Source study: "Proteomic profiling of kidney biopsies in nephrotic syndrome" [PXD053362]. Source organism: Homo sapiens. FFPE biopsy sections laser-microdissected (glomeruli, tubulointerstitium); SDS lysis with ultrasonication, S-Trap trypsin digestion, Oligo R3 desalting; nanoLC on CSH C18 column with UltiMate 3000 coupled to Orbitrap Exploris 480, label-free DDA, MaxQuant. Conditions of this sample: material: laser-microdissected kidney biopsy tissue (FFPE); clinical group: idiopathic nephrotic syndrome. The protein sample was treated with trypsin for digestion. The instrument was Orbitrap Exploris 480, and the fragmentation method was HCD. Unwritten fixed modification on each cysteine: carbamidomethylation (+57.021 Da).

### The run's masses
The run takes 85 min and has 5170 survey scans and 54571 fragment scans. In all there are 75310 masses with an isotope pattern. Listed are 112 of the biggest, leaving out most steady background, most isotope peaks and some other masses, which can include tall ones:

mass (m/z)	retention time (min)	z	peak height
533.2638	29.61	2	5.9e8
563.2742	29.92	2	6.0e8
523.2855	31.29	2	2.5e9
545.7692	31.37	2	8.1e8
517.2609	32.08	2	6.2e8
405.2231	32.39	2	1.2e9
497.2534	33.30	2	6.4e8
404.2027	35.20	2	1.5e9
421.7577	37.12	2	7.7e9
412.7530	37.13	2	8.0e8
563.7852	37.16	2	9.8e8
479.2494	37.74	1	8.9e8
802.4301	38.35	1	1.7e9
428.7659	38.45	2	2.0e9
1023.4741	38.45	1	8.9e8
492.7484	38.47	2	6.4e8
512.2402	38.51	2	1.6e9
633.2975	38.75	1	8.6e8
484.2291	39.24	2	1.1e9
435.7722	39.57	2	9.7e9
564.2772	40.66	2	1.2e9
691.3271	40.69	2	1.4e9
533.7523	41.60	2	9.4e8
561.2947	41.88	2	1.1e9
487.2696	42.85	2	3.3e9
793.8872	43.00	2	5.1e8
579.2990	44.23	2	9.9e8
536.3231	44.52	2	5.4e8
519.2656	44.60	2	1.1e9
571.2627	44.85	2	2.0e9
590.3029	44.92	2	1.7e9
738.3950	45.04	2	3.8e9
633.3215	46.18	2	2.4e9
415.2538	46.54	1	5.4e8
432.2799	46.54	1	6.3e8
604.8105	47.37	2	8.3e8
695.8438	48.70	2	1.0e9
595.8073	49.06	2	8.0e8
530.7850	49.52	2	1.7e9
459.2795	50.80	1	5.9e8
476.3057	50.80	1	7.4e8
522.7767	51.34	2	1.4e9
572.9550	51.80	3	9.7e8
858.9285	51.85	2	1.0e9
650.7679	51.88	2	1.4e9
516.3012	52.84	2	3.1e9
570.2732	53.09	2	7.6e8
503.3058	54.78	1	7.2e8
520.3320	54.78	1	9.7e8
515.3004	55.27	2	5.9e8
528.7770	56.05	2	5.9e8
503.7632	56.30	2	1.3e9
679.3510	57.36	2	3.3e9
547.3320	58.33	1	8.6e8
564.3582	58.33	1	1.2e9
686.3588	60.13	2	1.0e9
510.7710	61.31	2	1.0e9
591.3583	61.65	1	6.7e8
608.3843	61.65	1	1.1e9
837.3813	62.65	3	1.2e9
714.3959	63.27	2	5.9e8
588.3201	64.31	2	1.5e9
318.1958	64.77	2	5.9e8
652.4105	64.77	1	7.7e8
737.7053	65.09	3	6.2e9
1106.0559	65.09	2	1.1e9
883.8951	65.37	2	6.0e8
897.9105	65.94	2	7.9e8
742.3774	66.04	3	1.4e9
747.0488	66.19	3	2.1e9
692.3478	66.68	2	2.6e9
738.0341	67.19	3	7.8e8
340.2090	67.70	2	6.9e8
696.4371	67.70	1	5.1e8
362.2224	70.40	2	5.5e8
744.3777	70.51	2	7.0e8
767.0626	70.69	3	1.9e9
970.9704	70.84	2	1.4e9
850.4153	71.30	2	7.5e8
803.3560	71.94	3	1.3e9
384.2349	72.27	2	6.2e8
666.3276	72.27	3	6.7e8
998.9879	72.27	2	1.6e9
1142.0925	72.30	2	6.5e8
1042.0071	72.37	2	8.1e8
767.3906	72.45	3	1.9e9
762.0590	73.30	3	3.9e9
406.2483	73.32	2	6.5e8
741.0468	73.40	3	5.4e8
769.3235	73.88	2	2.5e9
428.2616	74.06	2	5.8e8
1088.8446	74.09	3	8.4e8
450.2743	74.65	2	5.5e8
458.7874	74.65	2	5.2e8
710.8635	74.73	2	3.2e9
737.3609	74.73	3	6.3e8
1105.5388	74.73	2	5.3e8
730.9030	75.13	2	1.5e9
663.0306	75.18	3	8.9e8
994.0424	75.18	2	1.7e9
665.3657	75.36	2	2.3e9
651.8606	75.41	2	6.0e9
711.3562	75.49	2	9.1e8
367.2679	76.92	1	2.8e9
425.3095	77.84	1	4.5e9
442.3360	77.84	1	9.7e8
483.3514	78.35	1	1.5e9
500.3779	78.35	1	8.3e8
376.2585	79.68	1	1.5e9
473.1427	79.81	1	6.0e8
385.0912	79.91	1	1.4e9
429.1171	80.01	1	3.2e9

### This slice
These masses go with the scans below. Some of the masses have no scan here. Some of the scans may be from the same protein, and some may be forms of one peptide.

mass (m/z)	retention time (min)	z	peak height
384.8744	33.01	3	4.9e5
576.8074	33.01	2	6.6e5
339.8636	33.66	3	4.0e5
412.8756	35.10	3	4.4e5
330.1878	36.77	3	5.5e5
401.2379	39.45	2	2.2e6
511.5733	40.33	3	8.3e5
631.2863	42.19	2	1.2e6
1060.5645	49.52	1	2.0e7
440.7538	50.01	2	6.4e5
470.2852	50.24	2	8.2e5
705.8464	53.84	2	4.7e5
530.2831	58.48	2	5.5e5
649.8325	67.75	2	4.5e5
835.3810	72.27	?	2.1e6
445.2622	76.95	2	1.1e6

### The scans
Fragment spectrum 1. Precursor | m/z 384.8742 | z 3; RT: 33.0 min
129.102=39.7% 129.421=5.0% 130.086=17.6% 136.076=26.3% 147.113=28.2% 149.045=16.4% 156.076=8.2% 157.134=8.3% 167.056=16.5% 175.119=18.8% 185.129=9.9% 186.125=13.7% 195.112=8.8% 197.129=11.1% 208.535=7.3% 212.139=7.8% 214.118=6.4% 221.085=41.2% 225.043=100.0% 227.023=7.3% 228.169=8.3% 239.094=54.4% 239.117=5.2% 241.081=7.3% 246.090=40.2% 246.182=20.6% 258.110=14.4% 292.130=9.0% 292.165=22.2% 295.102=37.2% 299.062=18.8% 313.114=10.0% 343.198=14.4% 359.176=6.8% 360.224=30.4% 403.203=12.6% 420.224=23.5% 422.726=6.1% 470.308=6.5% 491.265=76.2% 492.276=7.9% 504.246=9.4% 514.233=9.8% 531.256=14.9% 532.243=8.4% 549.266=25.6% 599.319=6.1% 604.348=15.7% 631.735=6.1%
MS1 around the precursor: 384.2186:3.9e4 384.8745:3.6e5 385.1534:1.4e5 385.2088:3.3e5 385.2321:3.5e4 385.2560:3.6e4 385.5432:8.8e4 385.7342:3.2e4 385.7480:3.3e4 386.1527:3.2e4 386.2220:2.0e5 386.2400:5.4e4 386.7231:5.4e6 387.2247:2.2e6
Peak labels:
  147.113 y1
  246.182 y2
  360.224 y3
  491.265 y4
  604.348 y5
  292.165 b2
  420.224 b3
  549.266 b4
  129.102 y1-H2O
  130.086 y1-NH3
  228.169 y2-H2O
  343.198 y3-NH3
  504.246 y8-NH3(2+)
  531.256 b4-H2O
  532.243 b4-NH3
  359.176 int LMN
  136.076 imm Y
Sequence: KYQELMNVK
Probability: 0.99

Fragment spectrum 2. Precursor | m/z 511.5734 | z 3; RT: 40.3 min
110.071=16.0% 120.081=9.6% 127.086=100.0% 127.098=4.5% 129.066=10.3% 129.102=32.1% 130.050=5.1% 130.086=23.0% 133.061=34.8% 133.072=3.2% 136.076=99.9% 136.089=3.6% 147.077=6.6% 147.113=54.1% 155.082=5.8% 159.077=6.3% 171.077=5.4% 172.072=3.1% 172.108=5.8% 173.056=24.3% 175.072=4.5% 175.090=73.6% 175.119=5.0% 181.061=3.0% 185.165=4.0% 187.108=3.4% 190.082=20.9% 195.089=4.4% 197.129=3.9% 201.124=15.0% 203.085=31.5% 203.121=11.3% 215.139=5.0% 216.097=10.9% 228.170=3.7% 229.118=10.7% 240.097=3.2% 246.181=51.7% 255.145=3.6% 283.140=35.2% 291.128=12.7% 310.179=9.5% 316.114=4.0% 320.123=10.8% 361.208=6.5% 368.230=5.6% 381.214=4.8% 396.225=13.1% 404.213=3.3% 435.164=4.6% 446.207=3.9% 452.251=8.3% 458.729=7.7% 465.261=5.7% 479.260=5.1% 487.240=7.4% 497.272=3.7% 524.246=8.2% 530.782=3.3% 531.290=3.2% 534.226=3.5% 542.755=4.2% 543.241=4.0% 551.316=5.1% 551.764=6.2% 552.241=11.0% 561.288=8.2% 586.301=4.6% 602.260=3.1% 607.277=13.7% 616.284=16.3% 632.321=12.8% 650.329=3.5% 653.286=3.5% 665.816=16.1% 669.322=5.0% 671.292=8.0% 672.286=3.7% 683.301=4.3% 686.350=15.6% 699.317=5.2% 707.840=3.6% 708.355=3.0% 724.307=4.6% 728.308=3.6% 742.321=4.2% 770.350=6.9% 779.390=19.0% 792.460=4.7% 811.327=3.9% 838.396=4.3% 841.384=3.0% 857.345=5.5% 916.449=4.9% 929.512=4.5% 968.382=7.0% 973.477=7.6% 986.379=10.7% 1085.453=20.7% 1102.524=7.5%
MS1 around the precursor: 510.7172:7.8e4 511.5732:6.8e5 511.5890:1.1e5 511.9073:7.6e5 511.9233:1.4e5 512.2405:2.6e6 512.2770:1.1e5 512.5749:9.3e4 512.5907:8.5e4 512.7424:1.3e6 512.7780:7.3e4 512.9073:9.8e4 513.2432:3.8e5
Peak labels:
  147.113 y1
  246.181 y2
  361.208 y3
  561.288 y5
  632.321 y6
  779.390 y7
  916.449 y8
  458.729 y8(2+)
  973.477 y9
  487.240 y9(2+)
  1102.524 y10
  551.764 y10(2+)
  616.284 y11(2+)
  665.816 y12(2+)
  203.085 b2
  129.102 y1-H2O
  130.086 y1-NH3
  228.170 y2-H2O
  542.755 y10-H2O(2+)
  607.277 y11-H2O(2+)
  175.090 a2
  316.114 int EEG
  110.071 imm H
  120.081 imm F
Sequence: AMVEEGHFAAEDVK
Probability: 0.99

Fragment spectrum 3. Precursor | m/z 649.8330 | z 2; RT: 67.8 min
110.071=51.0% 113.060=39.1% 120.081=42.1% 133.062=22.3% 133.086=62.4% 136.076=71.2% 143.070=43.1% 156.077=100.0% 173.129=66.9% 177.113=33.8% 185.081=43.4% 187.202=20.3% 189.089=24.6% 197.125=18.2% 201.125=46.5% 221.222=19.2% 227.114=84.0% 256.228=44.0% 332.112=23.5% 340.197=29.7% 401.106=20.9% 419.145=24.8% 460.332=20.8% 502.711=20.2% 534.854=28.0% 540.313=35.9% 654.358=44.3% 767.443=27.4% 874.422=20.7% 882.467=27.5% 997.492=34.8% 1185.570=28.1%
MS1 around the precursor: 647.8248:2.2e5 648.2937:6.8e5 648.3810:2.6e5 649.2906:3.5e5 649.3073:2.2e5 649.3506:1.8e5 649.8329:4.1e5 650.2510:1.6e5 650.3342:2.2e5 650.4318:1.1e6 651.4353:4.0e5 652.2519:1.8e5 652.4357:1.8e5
Peak labels:
  156.077 y1
  227.114 y2
  340.197 y3
  540.313 y5
  654.358 y6
  767.443 y7
  882.467 y8
  997.492 y9
  1185.570 y11
  201.125 b2
  173.129 a2
  110.071 imm H
Sequence: LSTDDLNSLIAH
Probability: 0.99

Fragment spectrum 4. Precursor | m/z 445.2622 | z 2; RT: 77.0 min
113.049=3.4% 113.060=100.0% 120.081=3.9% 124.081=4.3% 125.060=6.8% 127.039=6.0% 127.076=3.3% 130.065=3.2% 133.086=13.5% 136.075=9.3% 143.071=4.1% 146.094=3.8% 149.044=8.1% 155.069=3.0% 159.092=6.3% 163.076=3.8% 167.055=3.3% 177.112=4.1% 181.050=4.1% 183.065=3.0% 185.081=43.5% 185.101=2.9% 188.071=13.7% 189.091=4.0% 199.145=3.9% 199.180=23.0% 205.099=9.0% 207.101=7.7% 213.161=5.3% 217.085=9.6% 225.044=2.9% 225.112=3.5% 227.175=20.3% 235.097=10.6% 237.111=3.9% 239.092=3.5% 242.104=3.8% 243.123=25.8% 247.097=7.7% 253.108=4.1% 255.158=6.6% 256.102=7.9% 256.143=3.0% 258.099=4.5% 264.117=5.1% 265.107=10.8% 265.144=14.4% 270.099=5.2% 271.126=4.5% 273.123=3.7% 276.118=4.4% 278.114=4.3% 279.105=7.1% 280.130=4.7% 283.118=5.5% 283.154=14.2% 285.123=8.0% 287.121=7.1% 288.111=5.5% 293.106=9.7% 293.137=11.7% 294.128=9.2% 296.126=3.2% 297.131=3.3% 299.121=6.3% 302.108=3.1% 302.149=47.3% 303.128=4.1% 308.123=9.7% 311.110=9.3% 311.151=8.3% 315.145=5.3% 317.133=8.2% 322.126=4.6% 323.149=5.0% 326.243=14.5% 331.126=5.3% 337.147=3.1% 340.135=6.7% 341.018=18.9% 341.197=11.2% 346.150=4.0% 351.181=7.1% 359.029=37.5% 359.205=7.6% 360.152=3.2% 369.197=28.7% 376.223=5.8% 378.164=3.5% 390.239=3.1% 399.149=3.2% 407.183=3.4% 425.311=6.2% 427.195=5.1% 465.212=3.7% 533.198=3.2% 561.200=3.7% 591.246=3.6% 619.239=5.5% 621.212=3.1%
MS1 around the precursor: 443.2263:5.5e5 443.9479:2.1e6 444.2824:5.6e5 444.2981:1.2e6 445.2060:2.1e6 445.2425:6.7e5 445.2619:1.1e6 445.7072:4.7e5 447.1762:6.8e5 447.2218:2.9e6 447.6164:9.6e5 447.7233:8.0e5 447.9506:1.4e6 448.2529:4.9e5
Peak labels:
  205.099 y1
  302.149 y2
  465.212 y3
  227.175 b2
  326.243 b3
  425.311 b4
  199.180 a2
  136.075 imm Y
  159.092 imm W
Sequence: LLVVYPW
Probability: 0.60

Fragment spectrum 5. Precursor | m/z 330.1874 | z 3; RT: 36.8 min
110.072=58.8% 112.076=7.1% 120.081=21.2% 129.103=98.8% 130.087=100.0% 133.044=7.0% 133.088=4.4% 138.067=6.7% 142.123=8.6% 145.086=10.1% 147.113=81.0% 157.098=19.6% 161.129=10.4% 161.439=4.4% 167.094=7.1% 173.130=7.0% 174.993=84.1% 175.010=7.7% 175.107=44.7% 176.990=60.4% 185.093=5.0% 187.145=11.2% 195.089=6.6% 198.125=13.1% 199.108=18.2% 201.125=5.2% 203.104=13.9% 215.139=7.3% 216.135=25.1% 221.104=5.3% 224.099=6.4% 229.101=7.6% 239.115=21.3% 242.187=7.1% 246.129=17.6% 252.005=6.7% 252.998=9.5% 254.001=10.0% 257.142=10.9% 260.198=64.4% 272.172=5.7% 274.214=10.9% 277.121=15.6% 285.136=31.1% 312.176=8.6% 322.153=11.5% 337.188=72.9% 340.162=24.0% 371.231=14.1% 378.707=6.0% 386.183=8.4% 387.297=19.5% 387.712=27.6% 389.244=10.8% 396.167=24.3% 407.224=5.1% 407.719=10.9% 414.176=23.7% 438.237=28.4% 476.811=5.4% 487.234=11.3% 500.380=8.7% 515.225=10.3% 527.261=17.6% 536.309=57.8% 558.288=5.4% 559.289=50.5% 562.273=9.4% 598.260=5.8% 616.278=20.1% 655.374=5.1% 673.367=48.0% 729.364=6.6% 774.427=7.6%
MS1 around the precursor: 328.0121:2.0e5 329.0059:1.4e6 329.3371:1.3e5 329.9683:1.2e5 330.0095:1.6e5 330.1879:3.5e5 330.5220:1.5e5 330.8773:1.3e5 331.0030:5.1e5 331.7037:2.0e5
Peak labels:
  147.113 y1
  260.198 y2
  389.244 y3
  536.309 y4
  673.367 y5
  337.188 y5(2+)
  774.427 y6
  387.712 y6(2+)
  438.237 y7(2+)
  215.139 b2
  729.364 b6
  129.103 y1-H2O
  130.087 y1-NH3
  242.187 y2-H2O
  371.231 y3-H2O
  378.707 y6-H2O(2+)
  187.145 a2
  175.107 int TT-CO
  185.093 int TT-H2O
  203.104 int TT
  221.104 int TH-H2O
  239.115 int TH
  257.142 int HF-CO
  277.121 int FE
  285.136 int HF
  322.153 int TTH-H2O
  340.162 int TTH
  386.183 int THF
  396.167 int HFE-H2O
  414.176 int HFE
  487.234 int TTHF
  515.225 int THFE
  527.261 int HFEL
  110.072 imm H
  120.081 imm F
Sequence: ITTHFELK
Probability: 0.99

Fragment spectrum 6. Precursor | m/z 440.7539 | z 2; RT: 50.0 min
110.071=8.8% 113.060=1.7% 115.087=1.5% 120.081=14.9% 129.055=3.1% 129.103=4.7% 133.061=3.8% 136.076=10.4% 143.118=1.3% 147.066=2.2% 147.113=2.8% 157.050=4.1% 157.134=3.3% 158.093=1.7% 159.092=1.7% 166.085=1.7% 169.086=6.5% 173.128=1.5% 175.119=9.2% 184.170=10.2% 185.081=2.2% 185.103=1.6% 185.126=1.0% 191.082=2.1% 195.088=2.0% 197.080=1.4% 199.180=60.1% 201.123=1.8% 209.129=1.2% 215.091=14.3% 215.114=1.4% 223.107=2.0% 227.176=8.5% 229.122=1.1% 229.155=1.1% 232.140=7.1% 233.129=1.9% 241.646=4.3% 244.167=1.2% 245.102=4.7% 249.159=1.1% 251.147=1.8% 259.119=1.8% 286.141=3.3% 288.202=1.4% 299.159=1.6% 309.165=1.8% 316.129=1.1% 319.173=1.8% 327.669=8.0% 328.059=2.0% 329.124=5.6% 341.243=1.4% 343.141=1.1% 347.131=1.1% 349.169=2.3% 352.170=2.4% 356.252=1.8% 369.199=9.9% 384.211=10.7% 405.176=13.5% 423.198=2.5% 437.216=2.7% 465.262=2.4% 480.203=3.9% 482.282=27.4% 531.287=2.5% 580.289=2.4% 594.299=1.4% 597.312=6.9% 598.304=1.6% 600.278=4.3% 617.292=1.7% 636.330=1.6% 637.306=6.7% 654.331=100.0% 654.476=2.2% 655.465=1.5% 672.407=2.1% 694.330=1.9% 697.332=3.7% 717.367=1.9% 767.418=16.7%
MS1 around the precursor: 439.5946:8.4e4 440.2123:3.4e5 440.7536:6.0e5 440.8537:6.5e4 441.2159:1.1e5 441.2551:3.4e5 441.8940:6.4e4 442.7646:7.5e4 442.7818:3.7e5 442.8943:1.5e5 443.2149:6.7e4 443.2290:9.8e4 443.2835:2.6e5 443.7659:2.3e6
Peak labels:
  175.119 y1
  232.140 y2
  369.199 y3
  482.282 y4
  241.646 y4(2+)
  597.312 y5
  299.159 y5(2+)
  654.331 y6
  327.669 y6(2+)
  767.418 y7
  384.211 y7(2+)
  227.176 b2
  158.093 y1-NH3
  215.114 y2-NH3
  352.170 y3-NH3
  465.262 y4-NH3
  233.129 y4-NH3(2+)
  580.289 y5-NH3
  637.306 y6-NH3
  199.180 a2
  195.088 int HG
  286.141 int IGD
  423.198 int GDIH
  110.071 imm H
Sequence: LIGDIHGR
Probability: 0.99

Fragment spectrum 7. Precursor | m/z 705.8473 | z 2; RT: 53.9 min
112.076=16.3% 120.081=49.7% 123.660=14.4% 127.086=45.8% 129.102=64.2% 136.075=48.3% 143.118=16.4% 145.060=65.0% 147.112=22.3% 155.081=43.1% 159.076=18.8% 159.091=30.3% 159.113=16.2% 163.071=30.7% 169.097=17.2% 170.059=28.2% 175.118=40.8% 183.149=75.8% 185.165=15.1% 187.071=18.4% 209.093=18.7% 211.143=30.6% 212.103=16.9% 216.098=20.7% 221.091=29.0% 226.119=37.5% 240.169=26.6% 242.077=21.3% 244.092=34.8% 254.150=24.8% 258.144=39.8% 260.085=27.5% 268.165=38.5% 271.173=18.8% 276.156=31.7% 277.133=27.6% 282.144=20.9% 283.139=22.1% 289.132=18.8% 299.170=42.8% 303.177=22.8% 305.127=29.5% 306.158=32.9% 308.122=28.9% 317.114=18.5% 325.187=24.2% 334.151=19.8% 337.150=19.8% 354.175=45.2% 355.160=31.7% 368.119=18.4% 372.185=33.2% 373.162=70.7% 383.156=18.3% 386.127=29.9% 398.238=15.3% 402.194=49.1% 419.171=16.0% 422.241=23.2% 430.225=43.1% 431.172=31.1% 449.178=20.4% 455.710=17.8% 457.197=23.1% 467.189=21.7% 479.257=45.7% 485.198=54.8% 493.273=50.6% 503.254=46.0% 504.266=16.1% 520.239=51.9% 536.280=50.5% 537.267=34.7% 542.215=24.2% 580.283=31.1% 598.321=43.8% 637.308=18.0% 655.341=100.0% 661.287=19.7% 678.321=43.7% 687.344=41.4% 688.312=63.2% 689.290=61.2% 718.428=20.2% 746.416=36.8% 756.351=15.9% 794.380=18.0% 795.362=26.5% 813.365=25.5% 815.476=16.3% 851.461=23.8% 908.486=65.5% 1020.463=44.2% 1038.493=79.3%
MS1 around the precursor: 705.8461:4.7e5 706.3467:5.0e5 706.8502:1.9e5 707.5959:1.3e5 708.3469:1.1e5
Peak labels:
  163.071 y2
  276.156 y3
  430.225 y5
  598.321 y7
  655.341 y8
  851.461 y10
  908.486 y11
  145.060 b2
  260.085 b3
  317.114 b4
  756.351 b9
  813.365 b10
  1038.493 b13
  258.144 y3-H2O
  242.077 b3-H2O
  386.127 b5-H2O
  485.198 b6-H2O
  542.215 b7-H2O
  795.362 b10-H2O
  1020.463 b13-H2O
  226.119 int GPA
  254.150 int VGP
  268.165 int GPI
  283.139 int GPAG
  325.187 int VGPA
  422.241 int PVGPA
  479.257 int PVGPAG
  493.273 int PAGPIG
Sequence: GSDGSVGPVGPAGPIGS
Probability: 0.99

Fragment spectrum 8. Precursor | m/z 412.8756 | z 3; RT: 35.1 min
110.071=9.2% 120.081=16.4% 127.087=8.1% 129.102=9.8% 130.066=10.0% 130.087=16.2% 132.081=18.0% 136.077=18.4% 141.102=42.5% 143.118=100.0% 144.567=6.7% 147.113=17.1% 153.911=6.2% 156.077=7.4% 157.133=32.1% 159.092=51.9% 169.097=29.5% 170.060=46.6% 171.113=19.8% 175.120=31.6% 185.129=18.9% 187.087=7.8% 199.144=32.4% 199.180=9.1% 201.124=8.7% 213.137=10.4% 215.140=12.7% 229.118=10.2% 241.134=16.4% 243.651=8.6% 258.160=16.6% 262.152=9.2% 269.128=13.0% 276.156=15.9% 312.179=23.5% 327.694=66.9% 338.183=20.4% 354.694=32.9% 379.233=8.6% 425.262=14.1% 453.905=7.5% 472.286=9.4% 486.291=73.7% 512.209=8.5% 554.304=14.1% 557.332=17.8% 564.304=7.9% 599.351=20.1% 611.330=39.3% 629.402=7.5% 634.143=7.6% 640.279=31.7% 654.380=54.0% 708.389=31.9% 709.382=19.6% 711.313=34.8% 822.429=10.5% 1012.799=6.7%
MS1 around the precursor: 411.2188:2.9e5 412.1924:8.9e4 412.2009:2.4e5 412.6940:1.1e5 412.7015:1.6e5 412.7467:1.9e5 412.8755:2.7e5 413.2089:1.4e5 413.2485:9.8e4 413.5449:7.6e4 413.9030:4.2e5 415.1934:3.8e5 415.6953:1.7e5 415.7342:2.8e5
Peak labels:
  175.120 y1
  312.179 y2
  425.262 y3
  213.137 y3(2+)
  554.304 y4
  611.330 y5
  708.389 y6
  354.694 y6(2+)
  822.429 y7
  512.209 b4-NH3
  258.160 a2
  110.071 imm H
  159.092 imm W
Sequence: WVENPGEIHR
Probability: 0.99

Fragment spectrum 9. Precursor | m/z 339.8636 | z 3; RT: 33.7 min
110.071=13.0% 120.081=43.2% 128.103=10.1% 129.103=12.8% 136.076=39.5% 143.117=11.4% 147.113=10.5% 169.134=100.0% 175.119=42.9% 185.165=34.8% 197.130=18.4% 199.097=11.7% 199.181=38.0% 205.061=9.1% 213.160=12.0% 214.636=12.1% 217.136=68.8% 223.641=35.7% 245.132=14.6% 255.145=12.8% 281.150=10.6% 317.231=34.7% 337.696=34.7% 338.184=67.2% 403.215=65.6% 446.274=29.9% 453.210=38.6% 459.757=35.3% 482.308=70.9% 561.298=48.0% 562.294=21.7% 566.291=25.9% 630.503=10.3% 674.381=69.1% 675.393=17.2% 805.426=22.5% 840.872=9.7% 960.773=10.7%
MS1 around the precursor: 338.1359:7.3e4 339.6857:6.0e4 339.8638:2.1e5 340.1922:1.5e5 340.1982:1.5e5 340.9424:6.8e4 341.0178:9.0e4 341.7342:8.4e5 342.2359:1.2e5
Peak labels:
  175.119 y1
  446.274 y4
  223.641 y4(2+)
  561.298 y5
  281.150 y5(2+)
  805.426 y7
  403.215 y7(2+)
  213.160 b2
  214.636 y4-H2O(2+)
  185.165 a2
  120.081 imm F
Sequence: LVFPDLGTR
Probability: 0.85

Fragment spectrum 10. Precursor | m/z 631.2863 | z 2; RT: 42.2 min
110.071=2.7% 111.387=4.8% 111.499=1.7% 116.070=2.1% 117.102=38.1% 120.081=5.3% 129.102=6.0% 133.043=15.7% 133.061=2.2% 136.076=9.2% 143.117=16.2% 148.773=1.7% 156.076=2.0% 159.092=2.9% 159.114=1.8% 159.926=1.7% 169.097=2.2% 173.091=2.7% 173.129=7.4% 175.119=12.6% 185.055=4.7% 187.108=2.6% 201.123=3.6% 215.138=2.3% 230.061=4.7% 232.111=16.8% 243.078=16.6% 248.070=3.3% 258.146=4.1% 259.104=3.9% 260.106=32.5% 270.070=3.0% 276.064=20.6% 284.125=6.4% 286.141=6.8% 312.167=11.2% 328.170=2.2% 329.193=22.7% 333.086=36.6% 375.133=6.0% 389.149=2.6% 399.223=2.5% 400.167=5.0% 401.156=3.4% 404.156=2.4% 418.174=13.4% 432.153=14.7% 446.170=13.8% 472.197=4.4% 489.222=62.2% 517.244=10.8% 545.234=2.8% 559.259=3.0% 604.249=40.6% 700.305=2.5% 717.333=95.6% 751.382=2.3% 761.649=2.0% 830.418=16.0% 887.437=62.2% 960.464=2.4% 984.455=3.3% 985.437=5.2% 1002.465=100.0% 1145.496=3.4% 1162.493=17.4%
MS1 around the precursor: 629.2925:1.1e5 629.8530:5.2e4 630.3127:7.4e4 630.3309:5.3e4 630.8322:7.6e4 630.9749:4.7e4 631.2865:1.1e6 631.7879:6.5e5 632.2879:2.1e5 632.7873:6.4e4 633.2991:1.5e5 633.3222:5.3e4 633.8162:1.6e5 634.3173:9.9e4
Peak labels:
  175.119 y1
  329.193 y3
  489.222 y4
  604.249 y5
  717.333 y6
  830.418 y7
  887.437 y8
  1002.465 y9
  1162.493 y10
  260.106 b2
  375.133 b3
  432.153 b4
  545.234 b5
  312.167 y3-NH3
  472.197 y4-NH3
  700.305 y6-NH3
  984.455 y9-H2O
  985.437 y9-NH3
  232.111 a2
  404.156 a4
  517.244 a5
  248.070 int CD-CO
  276.064 int CD
  286.141 int DGI
  333.086 int CDG
  389.149 int LDC
  399.223 int DGIL
  446.170 int CDGI
  133.043 imm C(cam)
Sequence: VCDGILDCPGR
Probability: 0.99

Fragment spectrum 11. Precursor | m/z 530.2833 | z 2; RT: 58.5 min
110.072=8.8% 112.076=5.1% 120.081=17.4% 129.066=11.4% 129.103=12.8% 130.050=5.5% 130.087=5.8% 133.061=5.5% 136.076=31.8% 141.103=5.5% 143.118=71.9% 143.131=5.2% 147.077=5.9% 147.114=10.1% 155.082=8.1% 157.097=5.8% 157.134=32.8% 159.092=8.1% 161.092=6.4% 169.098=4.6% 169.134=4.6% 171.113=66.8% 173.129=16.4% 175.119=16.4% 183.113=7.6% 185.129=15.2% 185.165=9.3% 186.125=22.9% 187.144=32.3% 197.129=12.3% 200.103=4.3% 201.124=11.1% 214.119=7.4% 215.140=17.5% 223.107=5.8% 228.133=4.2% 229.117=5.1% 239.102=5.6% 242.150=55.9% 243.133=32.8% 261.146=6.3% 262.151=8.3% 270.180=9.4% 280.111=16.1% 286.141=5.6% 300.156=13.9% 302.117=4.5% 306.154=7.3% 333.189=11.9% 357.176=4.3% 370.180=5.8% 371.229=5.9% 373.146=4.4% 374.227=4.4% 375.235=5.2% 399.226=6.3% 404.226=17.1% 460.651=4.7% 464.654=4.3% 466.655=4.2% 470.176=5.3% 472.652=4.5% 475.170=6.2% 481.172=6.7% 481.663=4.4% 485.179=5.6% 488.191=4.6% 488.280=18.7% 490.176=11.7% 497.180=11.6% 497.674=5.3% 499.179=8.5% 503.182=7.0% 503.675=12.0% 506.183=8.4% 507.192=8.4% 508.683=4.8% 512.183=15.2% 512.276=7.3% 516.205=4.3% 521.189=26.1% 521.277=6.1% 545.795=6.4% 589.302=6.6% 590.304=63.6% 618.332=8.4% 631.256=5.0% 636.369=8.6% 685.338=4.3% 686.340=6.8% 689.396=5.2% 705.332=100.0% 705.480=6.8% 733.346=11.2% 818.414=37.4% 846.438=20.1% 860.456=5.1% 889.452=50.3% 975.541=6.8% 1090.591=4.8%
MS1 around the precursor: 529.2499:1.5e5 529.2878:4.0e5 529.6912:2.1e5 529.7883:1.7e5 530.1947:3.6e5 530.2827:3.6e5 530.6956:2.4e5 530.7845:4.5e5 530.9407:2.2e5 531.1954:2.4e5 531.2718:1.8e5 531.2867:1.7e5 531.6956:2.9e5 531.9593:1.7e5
Peak labels:
  175.119 y1
  262.151 y2
  333.189 y3
  404.226 y4
  590.304 y5
  705.332 y6
  818.414 y7
  889.452 y8
  171.113 b2
  242.150 b3
  143.118 a2
  521.277 precursor-H2O(2+)
  300.156 int AID
  159.092 imm W
Sequence: GLAIDWAASR
Probability: 0.99

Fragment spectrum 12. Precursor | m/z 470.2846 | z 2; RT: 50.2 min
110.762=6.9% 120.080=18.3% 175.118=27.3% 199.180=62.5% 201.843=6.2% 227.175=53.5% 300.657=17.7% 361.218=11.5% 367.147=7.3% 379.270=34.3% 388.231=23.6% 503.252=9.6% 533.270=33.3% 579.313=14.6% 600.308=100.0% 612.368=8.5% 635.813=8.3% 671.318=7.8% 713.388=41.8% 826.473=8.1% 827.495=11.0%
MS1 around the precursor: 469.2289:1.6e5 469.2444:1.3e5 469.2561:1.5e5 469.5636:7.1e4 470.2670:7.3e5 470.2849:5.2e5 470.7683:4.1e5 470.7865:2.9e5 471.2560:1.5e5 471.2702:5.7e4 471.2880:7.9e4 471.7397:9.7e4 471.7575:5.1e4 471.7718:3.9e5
Peak labels:
  175.118 y1
  388.231 y3
  503.252 y4
  600.308 y5
  300.657 y5(2+)
  713.388 y6
  826.473 y7
  227.175 b2
  199.180 a2
Sequence: LLLPDNVR
Probability: 0.99

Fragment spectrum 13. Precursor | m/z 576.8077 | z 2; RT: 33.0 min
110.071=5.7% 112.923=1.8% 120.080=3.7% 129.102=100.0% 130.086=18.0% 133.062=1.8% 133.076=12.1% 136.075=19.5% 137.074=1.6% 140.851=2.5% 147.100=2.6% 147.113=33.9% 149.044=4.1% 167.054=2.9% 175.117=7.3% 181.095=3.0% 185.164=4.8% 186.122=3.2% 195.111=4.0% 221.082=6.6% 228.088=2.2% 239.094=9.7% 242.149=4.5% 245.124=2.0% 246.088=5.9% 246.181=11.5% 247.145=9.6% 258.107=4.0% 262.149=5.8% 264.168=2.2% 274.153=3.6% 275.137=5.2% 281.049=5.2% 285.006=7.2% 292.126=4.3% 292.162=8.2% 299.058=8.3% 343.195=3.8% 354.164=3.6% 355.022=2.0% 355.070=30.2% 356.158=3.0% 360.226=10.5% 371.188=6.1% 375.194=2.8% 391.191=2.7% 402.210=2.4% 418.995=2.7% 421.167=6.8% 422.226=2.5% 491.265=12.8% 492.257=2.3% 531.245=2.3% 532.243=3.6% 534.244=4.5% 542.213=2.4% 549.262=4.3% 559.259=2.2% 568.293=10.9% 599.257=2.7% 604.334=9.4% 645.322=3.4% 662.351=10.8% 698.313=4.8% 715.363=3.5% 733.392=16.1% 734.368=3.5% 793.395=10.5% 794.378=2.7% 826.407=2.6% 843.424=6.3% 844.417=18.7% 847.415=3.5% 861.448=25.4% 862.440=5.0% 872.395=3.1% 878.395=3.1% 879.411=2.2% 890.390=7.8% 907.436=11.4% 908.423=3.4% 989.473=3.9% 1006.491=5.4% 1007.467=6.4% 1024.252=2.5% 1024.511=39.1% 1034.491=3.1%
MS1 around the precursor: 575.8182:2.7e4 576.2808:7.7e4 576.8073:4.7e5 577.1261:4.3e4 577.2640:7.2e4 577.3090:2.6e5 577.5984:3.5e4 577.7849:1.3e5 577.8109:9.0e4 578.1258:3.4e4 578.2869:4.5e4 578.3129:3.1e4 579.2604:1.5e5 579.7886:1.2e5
The same neutral mass as scan 1, at another charge and at about the same time. The peaks in common include scan 1's b2, b4, y1, y2, y3 and y4.
Peak labels:
  147.113 y1
  246.181 y2
  360.226 y3
  491.265 y4
  733.392 y6
  861.448 y7
  1024.511 y8
  292.162 b2
  549.262 b4
  275.137 b4(2+)
  662.351 b5
  793.395 b6
  907.436 b7
  1006.491 b8
  129.102 y1-H2O
  130.086 y1-NH3
  343.195 y3-NH3
  844.417 y7-NH3
  422.226 y7-H2O(2+)
  274.153 b2-H2O
  402.210 b3-H2O
  532.243 b4-NH3
  645.322 b5-NH3
  989.473 b8-NH3
  264.168 a2
  568.293 precursor-NH3(2+)
  246.088 int MN
  258.107 int QE
  136.075 imm Y
Sequence: KYQELMNVK
Probability: 0.99

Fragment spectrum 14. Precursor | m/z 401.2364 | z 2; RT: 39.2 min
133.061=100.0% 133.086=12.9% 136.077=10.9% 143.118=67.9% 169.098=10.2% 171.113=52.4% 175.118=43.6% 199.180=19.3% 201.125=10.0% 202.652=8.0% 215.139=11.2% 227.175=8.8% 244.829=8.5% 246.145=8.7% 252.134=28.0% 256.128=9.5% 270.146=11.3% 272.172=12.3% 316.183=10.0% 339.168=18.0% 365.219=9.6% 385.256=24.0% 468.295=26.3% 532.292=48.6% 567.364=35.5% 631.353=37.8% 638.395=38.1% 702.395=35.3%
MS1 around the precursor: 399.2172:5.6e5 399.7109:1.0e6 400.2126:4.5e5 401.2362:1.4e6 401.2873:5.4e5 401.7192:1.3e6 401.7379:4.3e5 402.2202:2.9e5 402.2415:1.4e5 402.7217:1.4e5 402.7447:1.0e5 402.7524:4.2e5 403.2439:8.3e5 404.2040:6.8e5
Peak labels:
  175.118 y1
  272.172 y2
  385.256 y3
  532.292 y4
  631.353 y5
  316.183 y5(2+)
  702.395 y6
  171.113 b2
  468.295 y4-CH4SO
  567.364 y5-CH4SO
  638.395 y6-CH4SO
  143.118 a2
Sequence: VAVM(+15.99)LPR
Probability: 0.99

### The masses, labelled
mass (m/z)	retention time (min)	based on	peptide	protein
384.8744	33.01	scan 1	KYQELMNVK	KRT80 (or a close relative), a contaminant
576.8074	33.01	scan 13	KYQELMNVK	KRT80 (or a close relative), a contaminant
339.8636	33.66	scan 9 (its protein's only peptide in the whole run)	LVFPDLGTR	RFX8 (rests on one peptide)
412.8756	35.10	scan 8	WVENPGEIHR	LRP2
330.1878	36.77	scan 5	ITTHFELK	AK3
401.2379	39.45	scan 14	VAVM(+15.99)LPR	ACSM2B
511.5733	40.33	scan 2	AMVEEGHFAAEDVK	SPTAN1
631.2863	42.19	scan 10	VCDGILDCPGR	LRP2
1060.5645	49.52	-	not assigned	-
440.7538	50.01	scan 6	LIGDIHGR	LRP2
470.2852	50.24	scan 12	LLLPDNVR	LRP2
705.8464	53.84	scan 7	GSDGSVGPVGPAGPIGS	COL1A2
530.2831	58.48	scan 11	GLAIDWAASR	LRP2
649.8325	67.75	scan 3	LSTDDLNSLIAH	IMMT
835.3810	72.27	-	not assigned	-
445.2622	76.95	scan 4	LLVVYPW (uncertain)	HBB (or a close relative), if the peptide is right

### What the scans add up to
- Scans 6, 8, 10, 11 and 12: 5 peptides of Low-density lipoprotein receptor-related protein 2 (LRP2, P98164). These scans cover residues 285-295, 405-412, 874-883, 1794-1803 and 4056-4063 of its 4655 residues.